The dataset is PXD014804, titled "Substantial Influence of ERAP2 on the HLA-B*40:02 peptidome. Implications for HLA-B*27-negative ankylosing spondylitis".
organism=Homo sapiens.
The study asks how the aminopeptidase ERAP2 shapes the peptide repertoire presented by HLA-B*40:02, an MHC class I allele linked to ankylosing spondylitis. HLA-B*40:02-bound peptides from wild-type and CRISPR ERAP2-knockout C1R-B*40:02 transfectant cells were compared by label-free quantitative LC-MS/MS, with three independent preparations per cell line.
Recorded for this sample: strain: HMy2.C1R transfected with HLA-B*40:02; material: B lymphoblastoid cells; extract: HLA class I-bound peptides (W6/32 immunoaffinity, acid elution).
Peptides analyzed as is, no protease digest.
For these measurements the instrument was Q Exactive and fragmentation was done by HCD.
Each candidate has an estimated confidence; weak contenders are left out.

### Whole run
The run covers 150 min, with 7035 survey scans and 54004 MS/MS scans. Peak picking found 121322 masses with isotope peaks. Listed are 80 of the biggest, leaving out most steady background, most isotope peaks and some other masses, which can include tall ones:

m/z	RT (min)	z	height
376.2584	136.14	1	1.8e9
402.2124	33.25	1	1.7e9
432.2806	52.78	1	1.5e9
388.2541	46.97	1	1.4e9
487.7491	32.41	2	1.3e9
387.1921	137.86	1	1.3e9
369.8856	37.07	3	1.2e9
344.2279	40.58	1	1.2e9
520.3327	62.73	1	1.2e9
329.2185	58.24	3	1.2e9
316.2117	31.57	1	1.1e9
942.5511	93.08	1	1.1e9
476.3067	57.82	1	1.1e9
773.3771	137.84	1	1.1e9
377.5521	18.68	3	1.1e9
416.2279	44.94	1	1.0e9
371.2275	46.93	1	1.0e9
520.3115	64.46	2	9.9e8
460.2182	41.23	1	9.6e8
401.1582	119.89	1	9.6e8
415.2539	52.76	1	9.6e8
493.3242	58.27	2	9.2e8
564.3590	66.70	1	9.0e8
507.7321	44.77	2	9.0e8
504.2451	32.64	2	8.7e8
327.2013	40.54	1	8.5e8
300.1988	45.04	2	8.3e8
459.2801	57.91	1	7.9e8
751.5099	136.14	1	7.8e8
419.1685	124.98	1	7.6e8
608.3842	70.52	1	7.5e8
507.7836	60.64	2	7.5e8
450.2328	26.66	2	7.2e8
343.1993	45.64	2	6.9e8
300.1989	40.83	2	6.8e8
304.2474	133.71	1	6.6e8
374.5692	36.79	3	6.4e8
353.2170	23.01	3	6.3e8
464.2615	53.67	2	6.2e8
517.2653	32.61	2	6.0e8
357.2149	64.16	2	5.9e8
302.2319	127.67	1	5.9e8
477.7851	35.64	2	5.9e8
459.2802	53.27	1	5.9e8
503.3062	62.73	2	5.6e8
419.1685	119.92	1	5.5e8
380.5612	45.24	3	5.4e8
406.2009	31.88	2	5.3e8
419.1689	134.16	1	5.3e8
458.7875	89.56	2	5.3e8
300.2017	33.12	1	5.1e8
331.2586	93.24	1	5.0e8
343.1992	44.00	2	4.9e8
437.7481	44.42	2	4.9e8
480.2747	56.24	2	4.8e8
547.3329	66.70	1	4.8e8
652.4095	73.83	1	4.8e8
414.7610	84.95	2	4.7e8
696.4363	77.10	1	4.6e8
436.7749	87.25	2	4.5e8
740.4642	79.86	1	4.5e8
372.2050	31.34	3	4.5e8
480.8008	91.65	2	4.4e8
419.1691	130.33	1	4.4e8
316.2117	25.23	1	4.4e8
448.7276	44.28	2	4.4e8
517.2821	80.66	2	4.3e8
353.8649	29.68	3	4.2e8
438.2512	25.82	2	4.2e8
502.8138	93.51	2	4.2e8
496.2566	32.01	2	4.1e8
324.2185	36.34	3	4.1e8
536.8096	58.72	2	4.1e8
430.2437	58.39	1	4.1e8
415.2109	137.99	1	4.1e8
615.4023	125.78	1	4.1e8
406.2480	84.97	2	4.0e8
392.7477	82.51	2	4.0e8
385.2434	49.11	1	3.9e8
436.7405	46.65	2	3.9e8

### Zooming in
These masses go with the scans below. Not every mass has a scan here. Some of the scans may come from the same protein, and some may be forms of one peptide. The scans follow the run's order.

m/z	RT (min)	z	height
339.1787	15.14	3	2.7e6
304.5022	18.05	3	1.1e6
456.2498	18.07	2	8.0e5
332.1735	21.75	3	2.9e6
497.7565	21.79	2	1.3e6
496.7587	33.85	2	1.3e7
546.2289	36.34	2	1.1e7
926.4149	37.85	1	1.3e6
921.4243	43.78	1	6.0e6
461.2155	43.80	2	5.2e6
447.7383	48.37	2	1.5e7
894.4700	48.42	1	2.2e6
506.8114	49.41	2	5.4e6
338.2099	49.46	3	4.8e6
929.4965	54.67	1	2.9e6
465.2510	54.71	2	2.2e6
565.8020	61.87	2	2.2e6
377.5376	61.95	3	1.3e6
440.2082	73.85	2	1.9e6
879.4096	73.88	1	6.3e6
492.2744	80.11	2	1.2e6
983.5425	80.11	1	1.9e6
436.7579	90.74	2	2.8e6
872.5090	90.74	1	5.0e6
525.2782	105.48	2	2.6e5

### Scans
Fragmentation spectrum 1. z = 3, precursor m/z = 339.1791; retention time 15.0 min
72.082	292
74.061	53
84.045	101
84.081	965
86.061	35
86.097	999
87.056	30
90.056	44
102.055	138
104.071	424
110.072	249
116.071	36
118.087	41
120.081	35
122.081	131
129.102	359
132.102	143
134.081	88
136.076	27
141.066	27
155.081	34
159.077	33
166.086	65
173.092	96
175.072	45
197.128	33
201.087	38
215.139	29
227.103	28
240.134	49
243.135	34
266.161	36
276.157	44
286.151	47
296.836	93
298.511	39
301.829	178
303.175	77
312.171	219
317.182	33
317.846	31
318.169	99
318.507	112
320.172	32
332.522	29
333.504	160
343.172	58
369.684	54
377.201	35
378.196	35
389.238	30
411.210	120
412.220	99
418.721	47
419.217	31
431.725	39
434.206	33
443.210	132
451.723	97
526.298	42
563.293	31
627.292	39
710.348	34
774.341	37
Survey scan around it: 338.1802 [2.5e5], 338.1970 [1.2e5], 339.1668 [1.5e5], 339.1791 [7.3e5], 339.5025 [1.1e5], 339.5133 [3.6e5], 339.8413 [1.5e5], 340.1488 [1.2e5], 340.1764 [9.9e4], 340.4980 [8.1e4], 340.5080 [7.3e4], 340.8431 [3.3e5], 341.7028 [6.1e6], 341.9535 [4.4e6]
Shortlist:
1) KDM(+15.99)VHKEL | 75%
Peak identities:
132.10 → y1
389.24 → y3
526.30 → y4
627.29 → b5
378.20 → b6 2+
243.14 → y2-H2O
227.10 → b2-NH3
563.29 → b5-CH4SO
369.68 → b6-NH3 2+
434.21 → b7-NH3 2+
317.85 → parent-CH4SO 3+
333.50 → parent-NH3 3+
72.08 → imm(V)
84.05 → imm(E-H2O)
84.08 → imm(K-NH3)
86.10 → imm(L/I)
102.06 → imm(E)
110.07 → imm(H)

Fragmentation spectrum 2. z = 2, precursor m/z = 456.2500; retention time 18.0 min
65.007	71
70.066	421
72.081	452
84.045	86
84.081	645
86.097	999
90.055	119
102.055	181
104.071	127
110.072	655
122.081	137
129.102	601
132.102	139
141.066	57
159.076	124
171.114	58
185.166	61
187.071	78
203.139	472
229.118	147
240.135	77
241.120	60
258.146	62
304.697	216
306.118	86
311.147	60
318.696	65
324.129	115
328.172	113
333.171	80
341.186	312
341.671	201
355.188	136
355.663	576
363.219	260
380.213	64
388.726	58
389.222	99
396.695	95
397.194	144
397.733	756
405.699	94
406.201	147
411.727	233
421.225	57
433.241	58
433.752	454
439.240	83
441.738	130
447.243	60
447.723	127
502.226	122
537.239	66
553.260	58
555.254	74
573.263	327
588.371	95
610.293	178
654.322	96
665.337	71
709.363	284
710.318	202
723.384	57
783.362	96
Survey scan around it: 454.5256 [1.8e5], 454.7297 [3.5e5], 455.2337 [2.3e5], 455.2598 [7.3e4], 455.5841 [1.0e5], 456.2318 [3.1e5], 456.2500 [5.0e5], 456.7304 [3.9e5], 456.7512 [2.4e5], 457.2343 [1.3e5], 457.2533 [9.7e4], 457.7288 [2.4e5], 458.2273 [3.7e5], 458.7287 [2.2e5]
Shortlist:
1) GEHSKAVLA | 99%
Peak identities:
90.06 → y1
203.14 → y2
588.37 → y6
363.22 → y7 2+
187.07 → b2
324.13 → b3
610.29 → b6
709.36 → b7
355.19 → b7 2+
411.73 → b8 2+
306.12 → b3-H2O
159.08 → a2
447.24 → parent-H2O 2+
72.08 → imm(V)
84.05 → imm(E-H2O)
84.08 → imm(K-NH3)
86.10 → imm(L/I)
102.06 → imm(E)
110.07 → imm(H)

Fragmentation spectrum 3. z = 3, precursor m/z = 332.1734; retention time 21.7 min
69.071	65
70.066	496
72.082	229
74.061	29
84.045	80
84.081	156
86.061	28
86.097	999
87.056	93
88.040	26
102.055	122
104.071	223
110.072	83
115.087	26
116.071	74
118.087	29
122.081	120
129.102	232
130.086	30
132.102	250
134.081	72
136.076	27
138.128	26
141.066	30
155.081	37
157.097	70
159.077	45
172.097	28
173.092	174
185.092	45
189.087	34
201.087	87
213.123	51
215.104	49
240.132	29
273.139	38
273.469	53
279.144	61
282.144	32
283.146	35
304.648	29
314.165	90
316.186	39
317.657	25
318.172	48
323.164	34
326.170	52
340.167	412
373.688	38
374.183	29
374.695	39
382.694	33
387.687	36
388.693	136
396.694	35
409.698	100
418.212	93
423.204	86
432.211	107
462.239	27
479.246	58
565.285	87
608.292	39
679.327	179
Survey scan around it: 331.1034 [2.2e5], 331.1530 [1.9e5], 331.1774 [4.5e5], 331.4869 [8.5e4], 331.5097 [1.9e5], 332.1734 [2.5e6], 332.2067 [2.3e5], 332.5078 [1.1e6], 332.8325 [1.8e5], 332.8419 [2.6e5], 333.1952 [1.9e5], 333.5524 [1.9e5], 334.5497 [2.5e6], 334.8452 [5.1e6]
Shortlist:
1) AEARHNPSI | 99%
Peak identities:
132.10 → y1
316.19 → y3
462.24 → y8 2+
201.09 → b2
565.29 → b5
283.15 → b5 2+
679.33 → b6
340.17 → b6 2+
388.69 → b7 2+
432.21 → b8 2+
423.20 → b8-H2O 2+
173.09 → a2
326.17 → parent-H2O 3+
157.10 → internal PS-CO
185.09 → internal PS
479.25 → internal ARHN
70.07 → imm(P)
84.05 → imm(E-H2O)
86.10 → imm(L/I)
87.06 → imm(N)
102.06 → imm(E)
110.07 → imm(H)

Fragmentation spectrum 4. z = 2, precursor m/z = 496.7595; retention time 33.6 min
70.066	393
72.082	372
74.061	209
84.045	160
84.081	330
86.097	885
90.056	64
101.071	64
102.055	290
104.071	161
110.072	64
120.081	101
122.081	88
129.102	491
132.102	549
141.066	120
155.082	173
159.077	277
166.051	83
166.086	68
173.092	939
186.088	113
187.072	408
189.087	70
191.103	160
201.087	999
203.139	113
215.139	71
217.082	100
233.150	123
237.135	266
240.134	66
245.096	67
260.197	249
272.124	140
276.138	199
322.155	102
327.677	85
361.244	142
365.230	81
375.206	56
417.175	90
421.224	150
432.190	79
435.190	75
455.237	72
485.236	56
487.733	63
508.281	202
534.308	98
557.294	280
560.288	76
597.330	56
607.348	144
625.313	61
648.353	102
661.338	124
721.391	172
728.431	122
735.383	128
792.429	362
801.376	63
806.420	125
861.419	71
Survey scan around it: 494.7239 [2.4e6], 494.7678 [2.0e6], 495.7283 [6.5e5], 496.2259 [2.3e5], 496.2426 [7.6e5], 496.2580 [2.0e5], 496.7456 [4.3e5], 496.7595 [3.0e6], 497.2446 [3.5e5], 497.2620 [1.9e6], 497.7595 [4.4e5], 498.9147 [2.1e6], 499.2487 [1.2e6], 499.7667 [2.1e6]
Shortlist:
1) AEANVM(+15.99)KTL | 99%
Peak identities:
132.10 → y1
233.15 → y2
361.24 → y3
508.28 → y4
607.35 → y5
721.39 → y6
792.43 → y7
201.09 → b2
272.12 → b3
485.24 → b5
861.42 → b8
215.14 → y2-H2O
728.43 → y7-CH4SO
173.09 → a2
186.09 → internal AN
276.14 → internal M(+15.99)K
375.21 → internal VM(+15.99)K
432.19 → internal ANVM(+15.99)
72.08 → imm(V)
74.06 → imm(T)
84.05 → imm(E-H2O)
84.08 → imm(K-NH3)
86.10 → imm(L/I)
102.06 → imm(E)

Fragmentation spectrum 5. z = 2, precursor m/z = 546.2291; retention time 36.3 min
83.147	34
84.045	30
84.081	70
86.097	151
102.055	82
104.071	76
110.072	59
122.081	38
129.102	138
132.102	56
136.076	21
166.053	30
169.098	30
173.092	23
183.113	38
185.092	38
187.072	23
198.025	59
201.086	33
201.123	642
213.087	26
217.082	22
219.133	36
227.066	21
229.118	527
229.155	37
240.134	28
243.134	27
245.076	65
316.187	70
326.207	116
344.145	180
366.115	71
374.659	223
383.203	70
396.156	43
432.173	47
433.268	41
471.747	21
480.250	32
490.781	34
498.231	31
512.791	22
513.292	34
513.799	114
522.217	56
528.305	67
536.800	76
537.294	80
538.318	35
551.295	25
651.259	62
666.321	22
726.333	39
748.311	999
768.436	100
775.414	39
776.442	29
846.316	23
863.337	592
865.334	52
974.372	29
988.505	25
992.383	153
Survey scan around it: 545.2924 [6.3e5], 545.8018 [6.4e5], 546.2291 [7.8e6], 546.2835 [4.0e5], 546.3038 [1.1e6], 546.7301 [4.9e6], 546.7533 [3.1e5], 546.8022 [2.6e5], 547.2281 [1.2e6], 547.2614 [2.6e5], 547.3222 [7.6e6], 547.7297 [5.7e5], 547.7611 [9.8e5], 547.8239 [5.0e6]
Shortlist:
1) VEDPEENPY | 85%
Peak identities:
522.22 → y4
651.26 → y5
748.31 → y6
863.34 → y7
992.38 → y8
229.12 → b2
344.15 → b3
846.32 → y7-NH3
974.37 → y8-H2O
201.12 → a2
185.09 → internal DP-CO
213.09 → internal DP
217.08 → internal ED-CO
227.07 → internal ED-H2O
245.08 → internal ED
84.05 → imm(E-H2O)
102.06 → imm(E)
136.08 → imm(Y)

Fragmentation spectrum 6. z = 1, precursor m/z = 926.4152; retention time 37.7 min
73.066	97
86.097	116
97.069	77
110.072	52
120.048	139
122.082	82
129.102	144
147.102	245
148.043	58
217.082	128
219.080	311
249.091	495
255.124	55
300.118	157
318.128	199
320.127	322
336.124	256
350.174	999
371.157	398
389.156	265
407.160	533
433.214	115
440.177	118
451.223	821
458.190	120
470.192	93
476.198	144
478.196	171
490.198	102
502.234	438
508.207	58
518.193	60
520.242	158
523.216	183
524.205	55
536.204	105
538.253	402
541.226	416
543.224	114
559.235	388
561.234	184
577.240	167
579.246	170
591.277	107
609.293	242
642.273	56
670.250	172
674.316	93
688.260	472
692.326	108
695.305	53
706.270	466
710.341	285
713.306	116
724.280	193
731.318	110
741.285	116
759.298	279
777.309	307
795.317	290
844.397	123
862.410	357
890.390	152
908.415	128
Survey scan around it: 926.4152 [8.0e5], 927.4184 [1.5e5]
Shortlist:
1) SETASTM(+15.99)AL | 99%
Peak identities:
350.17 → y3
451.22 → y4
538.25 → y5
609.29 → y6
710.34 → y7
217.08 → b2
318.13 → b3
476.20 → b5
577.24 → b6
724.28 → b7
795.32 → b8
433.21 → y4-H2O
520.24 → y5-H2O
591.28 → y6-H2O
692.33 → y7-H2O
371.16 → b4-H2O
458.19 → b5-H2O
559.24 → b6-H2O
706.27 → b7-H2O
731.32 → b8-CH4SO
777.31 → b8-H2O
862.41 → parent-CH4SO
219.08 → internal M(+15.99)A
249.09 → internal TM(+15.99)
320.13 → internal TM(+15.99)A
336.12 → internal STM(+15.99)
407.16 → internal ASTM(+15.99)
86.10 → imm(L/I)

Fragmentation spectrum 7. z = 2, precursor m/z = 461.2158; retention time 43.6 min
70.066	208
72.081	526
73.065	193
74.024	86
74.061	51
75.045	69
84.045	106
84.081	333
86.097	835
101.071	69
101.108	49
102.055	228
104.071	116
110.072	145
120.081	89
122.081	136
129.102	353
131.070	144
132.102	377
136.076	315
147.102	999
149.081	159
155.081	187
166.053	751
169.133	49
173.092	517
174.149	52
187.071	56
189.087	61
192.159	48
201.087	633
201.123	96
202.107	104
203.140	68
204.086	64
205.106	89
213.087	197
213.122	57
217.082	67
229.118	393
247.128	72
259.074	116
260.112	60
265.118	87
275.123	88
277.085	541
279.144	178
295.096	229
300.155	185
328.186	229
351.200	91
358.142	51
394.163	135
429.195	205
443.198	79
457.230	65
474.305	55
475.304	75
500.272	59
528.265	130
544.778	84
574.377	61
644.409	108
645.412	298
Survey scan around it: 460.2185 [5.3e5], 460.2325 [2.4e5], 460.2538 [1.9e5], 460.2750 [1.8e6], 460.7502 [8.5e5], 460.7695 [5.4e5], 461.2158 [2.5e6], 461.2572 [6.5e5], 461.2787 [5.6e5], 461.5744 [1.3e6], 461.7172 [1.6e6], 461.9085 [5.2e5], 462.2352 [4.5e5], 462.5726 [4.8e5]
Shortlist:
1) AEVEVVEM(+15.99) | 98%
Peak identities:
166.05 → y1
295.10 → y2
394.16 → y3
201.09 → b2
300.16 → b3
429.20 → b4
528.27 → b5
277.09 → y2-H2O
173.09 → a2
500.27 → a5
328.19 → internal VEV
457.23 → internal EVEV
72.08 → imm(V)
84.05 → imm(E-H2O)
102.06 → imm(E)

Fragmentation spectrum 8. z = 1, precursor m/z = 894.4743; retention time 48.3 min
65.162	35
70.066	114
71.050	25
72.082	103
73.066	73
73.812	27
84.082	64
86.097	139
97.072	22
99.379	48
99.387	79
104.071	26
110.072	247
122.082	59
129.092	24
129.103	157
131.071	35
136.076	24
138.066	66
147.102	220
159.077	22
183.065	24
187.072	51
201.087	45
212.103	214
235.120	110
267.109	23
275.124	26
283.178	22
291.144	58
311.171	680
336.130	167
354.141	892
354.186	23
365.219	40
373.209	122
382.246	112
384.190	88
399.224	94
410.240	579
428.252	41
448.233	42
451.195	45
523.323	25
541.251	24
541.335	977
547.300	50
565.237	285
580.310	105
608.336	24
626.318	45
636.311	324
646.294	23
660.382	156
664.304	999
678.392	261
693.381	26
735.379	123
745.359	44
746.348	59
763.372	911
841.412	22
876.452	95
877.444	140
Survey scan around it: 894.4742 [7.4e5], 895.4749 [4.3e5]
Shortlist:
1) SEHPNVVL | 90%
Peak identities:
541.34 → y5
678.39 → y6
354.14 → b3
451.20 → b4
565.24 → b5
664.30 → b6
763.37 → b7
646.29 → b6-H2O
745.36 → b7-H2O
746.35 → b7-NH3
636.31 → a6
735.38 → a7
876.45 → parent-H2O
877.44 → parent-NH3
212.10 → internal PN
235.12 → internal HP
267.11 → internal EH
311.17 → internal PNV
410.24 → internal PNVV
448.23 → internal HPNV
70.07 → imm(P)
72.08 → imm(V)
86.10 → imm(L/I)
110.07 → imm(H)

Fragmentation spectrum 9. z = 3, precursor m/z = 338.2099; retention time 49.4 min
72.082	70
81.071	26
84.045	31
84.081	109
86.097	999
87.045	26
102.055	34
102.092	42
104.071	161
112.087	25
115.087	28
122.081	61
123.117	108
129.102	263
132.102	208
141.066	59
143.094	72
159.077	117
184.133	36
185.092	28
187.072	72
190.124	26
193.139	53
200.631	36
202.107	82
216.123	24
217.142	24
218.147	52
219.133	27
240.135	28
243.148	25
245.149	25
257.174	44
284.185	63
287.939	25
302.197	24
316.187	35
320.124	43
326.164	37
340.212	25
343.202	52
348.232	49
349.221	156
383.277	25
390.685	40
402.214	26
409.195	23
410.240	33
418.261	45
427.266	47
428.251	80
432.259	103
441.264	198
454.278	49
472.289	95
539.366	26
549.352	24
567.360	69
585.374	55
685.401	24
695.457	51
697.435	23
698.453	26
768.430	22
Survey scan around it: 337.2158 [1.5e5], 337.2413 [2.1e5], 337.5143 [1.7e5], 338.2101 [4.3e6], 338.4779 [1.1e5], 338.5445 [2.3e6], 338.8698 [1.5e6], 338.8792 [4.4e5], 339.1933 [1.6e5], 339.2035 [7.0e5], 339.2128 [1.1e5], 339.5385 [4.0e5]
Shortlist:
1) GEKLLRPSL | 99%
Peak identities:
132.10 → y1
219.13 → y2
316.19 → y3
472.29 → y4
585.37 → y5
698.45 → y6
187.07 → b2
428.25 → b4
697.44 → b6
349.22 → b6 2+
441.26 → b8 2+
454.28 → y4-H2O
567.36 → y5-H2O
284.19 → y5-H2O 2+
410.24 → b4-H2O
432.26 → b8-H2O 2+
159.08 → a2
185.09 → internal PS
383.28 → internal LLR
84.05 → imm(E-H2O)
84.08 → imm(K-NH3)
86.10 → imm(L/I)
102.06 → imm(E)
112.09 → imm(R-NH3)

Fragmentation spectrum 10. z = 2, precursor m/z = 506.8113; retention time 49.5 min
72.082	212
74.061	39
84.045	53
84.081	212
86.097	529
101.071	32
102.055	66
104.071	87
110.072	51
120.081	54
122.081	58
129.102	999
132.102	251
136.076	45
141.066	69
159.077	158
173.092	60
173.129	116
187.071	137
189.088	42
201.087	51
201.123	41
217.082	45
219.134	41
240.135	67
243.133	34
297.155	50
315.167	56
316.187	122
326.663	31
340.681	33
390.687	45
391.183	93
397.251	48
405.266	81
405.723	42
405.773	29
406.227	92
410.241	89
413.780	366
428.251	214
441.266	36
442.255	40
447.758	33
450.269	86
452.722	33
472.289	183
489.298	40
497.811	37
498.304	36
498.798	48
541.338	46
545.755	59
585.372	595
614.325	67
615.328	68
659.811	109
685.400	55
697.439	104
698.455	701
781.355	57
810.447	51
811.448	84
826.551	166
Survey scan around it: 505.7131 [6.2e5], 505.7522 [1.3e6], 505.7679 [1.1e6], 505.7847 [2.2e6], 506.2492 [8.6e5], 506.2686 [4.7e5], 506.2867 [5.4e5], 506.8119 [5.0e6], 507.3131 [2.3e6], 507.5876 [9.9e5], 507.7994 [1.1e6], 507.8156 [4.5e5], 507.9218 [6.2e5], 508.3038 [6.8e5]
Same neutral mass as scan 9, in a different charge state and at about the same time. The peaks in common include that scan's b6, b8 2+, y1, y2, y3, y4, y5 and y6.
Shortlist:
1) GEKLLRPSL | 99%
Peak identities:
132.10 → y1
219.13 → y2
316.19 → y3
472.29 → y4
585.37 → y5
698.46 → y6
826.55 → y7
413.78 → y7 2+
187.07 → b2
315.17 → b3
428.25 → b4
541.34 → b5
697.44 → b6
441.27 → b8 2+
201.12 → y2-H2O
405.27 → y7-NH3 2+
297.16 → b3-H2O
410.24 → b4-H2O
159.08 → a2
497.81 → parent-H2O 2+
84.05 → imm(E-H2O)
84.08 → imm(K-NH3)
86.10 → imm(L/I)
102.06 → imm(E)

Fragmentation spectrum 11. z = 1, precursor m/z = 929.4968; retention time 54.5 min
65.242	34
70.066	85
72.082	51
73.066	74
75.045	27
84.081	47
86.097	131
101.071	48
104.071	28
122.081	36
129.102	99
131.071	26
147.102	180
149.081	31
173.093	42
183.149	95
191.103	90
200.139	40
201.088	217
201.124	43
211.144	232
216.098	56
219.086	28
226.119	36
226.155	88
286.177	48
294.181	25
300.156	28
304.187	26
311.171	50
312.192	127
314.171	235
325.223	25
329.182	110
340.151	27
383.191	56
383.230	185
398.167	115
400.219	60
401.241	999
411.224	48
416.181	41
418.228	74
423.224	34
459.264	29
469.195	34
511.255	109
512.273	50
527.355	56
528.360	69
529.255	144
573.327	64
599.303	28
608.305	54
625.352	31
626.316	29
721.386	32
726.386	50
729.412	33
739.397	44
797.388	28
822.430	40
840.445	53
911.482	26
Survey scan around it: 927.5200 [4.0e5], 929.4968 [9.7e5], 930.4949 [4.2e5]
Shortlist:
1) AELSQPLTA | 99%
Peak identities:
191.10 → y2
304.19 → y3
401.24 → y4
729.41 → y7
201.09 → b2
314.17 → b3
529.26 → b5
626.32 → b6
739.40 → b7
840.45 → b8
383.23 → y4-H2O
512.27 → y5-NH3
599.30 → y6-NH3
383.19 → b4-H2O
511.26 → b5-H2O
608.31 → b6-H2O
721.39 → b7-H2O
822.43 → b8-H2O
173.09 → a2
286.18 → a3
911.48 → parent-H2O
183.15 → internal PL-CO
201.12 → internal LS
211.14 → internal PL
216.10 → internal SQ
226.12 → internal QP
294.18 → internal PLT-H2O
311.17 → internal LSQ-H2O
312.19 → internal PLT
329.18 → internal LSQ
70.07 → imm(P)
86.10 → imm(L/I)
101.07 → imm(Q)

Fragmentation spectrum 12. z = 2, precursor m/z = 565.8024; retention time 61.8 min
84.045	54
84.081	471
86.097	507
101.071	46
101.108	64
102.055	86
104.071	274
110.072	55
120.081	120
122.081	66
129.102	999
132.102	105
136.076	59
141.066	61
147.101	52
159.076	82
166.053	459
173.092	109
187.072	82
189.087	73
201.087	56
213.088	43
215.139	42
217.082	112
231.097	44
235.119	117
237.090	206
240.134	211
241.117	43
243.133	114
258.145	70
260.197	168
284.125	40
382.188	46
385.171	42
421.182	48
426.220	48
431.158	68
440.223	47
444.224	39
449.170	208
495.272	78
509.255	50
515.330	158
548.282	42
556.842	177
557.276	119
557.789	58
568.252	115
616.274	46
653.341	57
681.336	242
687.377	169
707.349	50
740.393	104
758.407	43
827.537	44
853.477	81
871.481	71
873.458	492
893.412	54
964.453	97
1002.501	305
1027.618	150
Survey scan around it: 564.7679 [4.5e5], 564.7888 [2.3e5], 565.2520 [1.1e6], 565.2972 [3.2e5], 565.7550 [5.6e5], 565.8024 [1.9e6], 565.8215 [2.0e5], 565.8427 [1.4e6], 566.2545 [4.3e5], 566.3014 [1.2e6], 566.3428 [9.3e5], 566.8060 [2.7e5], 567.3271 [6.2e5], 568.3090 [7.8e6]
Shortlist:
1) KEWGDGIRGL | 99%
Peak identities:
132.10 → y1
515.33 → y5
687.38 → y7
873.46 → y8
1002.50 → y9
258.15 → b2
444.22 → b3
616.27 → b5
240.13 → b2-H2O
241.12 → b2-NH3
101.11 → a1
84.05 → imm(E-H2O)
84.08 → imm(K-NH3)
86.10 → imm(L/I)
102.06 → imm(E)
Probable second peptide in the scan: GEPHFLPDAM(+15.99) (2+), giving y1 166.05, b2 187.07, y2 237.09, b3 284.13, b4 421.18, y4 449.17, b5 568.25, b6 681.34, b8 893.41, b9 964.45

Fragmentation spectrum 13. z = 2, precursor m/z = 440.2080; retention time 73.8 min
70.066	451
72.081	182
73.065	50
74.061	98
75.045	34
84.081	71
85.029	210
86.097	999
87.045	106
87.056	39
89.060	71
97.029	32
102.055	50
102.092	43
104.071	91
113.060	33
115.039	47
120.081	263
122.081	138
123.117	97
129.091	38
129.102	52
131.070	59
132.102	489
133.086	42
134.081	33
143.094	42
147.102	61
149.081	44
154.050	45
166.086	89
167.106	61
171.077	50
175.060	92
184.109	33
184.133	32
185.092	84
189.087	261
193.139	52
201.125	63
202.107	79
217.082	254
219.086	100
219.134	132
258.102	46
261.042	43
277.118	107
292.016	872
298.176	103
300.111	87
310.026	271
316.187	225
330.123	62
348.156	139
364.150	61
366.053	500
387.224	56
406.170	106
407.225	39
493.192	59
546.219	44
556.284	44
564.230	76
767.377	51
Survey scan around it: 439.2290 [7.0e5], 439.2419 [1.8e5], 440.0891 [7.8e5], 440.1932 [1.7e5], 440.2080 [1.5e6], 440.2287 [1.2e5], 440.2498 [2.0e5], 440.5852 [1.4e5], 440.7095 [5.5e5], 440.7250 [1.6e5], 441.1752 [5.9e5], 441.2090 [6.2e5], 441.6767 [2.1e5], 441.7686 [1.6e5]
Shortlist:
1) SEFEAPSL | 99%
Peak identities:
132.10 → y1
219.13 → y2
316.19 → y3
387.22 → y4
217.08 → b2
364.15 → b3
493.19 → b4
564.23 → b5
201.13 → y2-H2O
298.18 → y3-H2O
546.22 → b5-H2O
189.09 → a2
185.09 → internal PS
277.12 → internal EF
348.16 → internal FEA
70.07 → imm(P)
86.10 → imm(L/I)
102.06 → imm(E)
120.08 → imm(F)

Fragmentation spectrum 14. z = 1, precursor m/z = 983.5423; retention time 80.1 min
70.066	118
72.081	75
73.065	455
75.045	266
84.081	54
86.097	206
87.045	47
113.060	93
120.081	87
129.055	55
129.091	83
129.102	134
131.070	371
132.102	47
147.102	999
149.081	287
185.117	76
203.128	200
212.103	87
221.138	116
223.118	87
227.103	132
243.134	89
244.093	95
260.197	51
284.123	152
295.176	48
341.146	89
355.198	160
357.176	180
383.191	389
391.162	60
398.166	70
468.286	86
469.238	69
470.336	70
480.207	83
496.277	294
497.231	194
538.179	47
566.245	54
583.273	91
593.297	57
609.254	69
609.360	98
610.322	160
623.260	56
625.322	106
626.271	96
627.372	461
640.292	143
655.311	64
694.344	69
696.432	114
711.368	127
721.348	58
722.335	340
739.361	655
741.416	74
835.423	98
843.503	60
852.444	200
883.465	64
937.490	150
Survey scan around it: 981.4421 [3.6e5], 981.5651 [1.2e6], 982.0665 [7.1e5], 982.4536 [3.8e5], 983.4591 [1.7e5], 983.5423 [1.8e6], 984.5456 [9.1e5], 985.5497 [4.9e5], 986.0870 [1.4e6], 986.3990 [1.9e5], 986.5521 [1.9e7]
Shortlist:
1) LENPEGVIL | 99%
Peak identities:
132.10 → y1
627.37 → y6
741.42 → y7
243.13 → b2
357.18 → b3
583.27 → b5
640.29 → b6
739.36 → b7
852.44 → b8
609.36 → y6-H2O
566.25 → b5-NH3
623.26 → b6-NH3
721.35 → b7-H2O
722.34 → b7-NH3
835.42 → b8-NH3
711.37 → a7
284.12 → internal PEG
341.15 → internal ENP
383.19 → internal PEGV
398.17 → internal NPEG
496.28 → internal PEGVI
70.07 → imm(P)
72.08 → imm(V)
86.10 → imm(L/I)

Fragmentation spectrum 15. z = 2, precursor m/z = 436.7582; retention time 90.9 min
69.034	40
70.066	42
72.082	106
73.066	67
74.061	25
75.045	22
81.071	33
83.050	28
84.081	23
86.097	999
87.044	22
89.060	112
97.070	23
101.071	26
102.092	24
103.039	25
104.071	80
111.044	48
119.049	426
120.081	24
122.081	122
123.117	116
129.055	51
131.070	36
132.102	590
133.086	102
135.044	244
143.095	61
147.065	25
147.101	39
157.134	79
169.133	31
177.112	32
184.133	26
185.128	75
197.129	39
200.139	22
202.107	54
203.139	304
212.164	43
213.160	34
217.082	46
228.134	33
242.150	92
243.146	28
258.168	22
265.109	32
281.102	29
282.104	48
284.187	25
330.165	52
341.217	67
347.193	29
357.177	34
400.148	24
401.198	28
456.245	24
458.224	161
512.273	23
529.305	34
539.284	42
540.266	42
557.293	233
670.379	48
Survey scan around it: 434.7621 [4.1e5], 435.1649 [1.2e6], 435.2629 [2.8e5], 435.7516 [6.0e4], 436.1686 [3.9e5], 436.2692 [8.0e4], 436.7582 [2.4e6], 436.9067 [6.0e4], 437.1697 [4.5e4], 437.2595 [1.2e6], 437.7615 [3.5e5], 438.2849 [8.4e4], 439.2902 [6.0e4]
Shortlist:
1) TDIQVLAL | 90%
Peak identities:
132.10 → y1
203.14 → y2
217.08 → b2
330.17 → b3
458.22 → b4
557.29 → b5
670.38 → b6
185.13 → y2-H2O
539.28 → b5-H2O
540.27 → b5-NH3
74.06 → a1
200.14 → internal QV-CO
213.16 → internal VL
228.13 → internal QV
242.15 → internal IQ
341.22 → internal IQV
357.18 → internal DIQ
456.25 → internal DIQV
72.08 → imm(V)
86.10 → imm(L/I)
101.07 → imm(Q)

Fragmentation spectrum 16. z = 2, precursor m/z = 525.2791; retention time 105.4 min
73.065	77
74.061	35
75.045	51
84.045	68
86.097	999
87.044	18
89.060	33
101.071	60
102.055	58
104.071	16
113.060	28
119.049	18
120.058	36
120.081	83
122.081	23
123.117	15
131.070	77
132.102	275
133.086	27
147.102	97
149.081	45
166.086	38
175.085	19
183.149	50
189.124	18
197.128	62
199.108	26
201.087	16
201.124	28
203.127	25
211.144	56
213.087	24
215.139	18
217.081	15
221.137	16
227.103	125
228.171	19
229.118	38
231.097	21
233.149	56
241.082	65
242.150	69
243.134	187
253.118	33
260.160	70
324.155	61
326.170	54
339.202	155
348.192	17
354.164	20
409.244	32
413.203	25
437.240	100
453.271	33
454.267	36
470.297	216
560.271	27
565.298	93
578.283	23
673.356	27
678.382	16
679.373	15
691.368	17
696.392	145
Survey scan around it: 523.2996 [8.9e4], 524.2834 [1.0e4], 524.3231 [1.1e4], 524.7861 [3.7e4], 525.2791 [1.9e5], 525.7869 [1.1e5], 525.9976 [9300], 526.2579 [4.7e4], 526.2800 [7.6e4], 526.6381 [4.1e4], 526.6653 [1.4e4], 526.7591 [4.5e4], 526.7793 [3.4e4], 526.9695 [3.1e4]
Shortlist:
1) (-17.03)-QEIPEPLQL | 99%
Peak identities:
132.10 → y1
260.16 → y2
470.30 → y4
696.39 → y6
241.08 → b2
354.16 → b3
242.15 → y2-H2O
243.13 → y2-NH3
453.27 → y4-NH3
678.38 → y6-H2O
679.37 → y6-NH3
84.05 → a1
213.09 → a2
326.17 → a3
183.15 → internal IP-CO
199.11 → internal PE-CO
211.14 → internal IP
227.10 → internal PE
324.16 → internal PEP
339.20 → internal PLQ
437.24 → internal IPEP
565.30 → internal PEPLQ
86.10 → imm(L/I)
101.07 → imm(Q)
102.06 → imm(E)

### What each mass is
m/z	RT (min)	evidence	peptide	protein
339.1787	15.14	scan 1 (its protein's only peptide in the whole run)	KDM(+15.99)VHKEL (uncertain)	YIF1A, if the peptide is right (rests on one peptide)
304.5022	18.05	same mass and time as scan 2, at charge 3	GEHSKAVLA	TXLNA
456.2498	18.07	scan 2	GEHSKAVLA	TXLNA
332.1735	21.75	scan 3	AEARHNPSI	RNF19A
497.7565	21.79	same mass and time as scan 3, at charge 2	AEARHNPSI	RNF19A
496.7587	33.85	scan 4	AEANVM(+15.99)KTL	HCK
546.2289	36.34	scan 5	VEDPEENPY	RBBP5
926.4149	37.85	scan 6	SETASTM(+15.99)AL	RNF19A
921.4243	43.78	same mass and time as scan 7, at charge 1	AEVEVVEM(+15.99)	SLC12A6 (or a close relative)
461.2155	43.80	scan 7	AEVEVVEM(+15.99)	SLC12A6 (or a close relative)
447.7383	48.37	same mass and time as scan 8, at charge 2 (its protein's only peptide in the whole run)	SEHPNVVL	ZHX1 (rests on one peptide)
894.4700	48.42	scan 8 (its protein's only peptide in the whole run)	SEHPNVVL	ZHX1 (rests on one peptide)
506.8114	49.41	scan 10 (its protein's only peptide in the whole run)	GEKLLRPSL	SLC12A2 (rests on one peptide)
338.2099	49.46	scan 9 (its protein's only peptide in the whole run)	GEKLLRPSL	SLC12A2 (rests on one peptide)
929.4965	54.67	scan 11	AELSQPLTA	RBBP5
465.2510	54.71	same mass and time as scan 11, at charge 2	AELSQPLTA	RBBP5
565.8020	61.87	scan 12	KEWGDGIRGL	SLC12A6 (or a close relative)
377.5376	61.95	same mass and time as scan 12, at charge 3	KEWGDGIRGL	SLC12A6 (or a close relative)
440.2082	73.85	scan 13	SEFEAPSL	RNF19A
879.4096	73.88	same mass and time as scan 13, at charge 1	SEFEAPSL	RNF19A
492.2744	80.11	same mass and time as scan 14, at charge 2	LENPEGVIL	CAD
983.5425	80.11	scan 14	LENPEGVIL	CAD
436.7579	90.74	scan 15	TDIQVLAL	NOB1
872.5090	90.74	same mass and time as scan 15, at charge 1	TDIQVLAL	NOB1
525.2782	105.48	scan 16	(-17.03)-QEIPEPLQL	NUP205

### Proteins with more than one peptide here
- Scans 3, 6 and 13: 3 peptides of E3 ubiquitin-protein ligase RNF19A (RNF19A, Q9NV58). These scans cover residues 495-503, 533-541 and 706-713 of its 838 residues.
- Scans 5 and 11: 2 peptides of Retinoblastoma-binding protein 5 (RBBP5, Q15291). These scans cover residues 408-416 and 522-530 of its 538 residues.
- Scans 7 and 12: 2 peptides of Solute carrier family 12 member 6 (SLC12A6, Q9UHW9). These scans cover residues 724-733 and 971-978 of its 1150 residues. Each could also come from a close relative.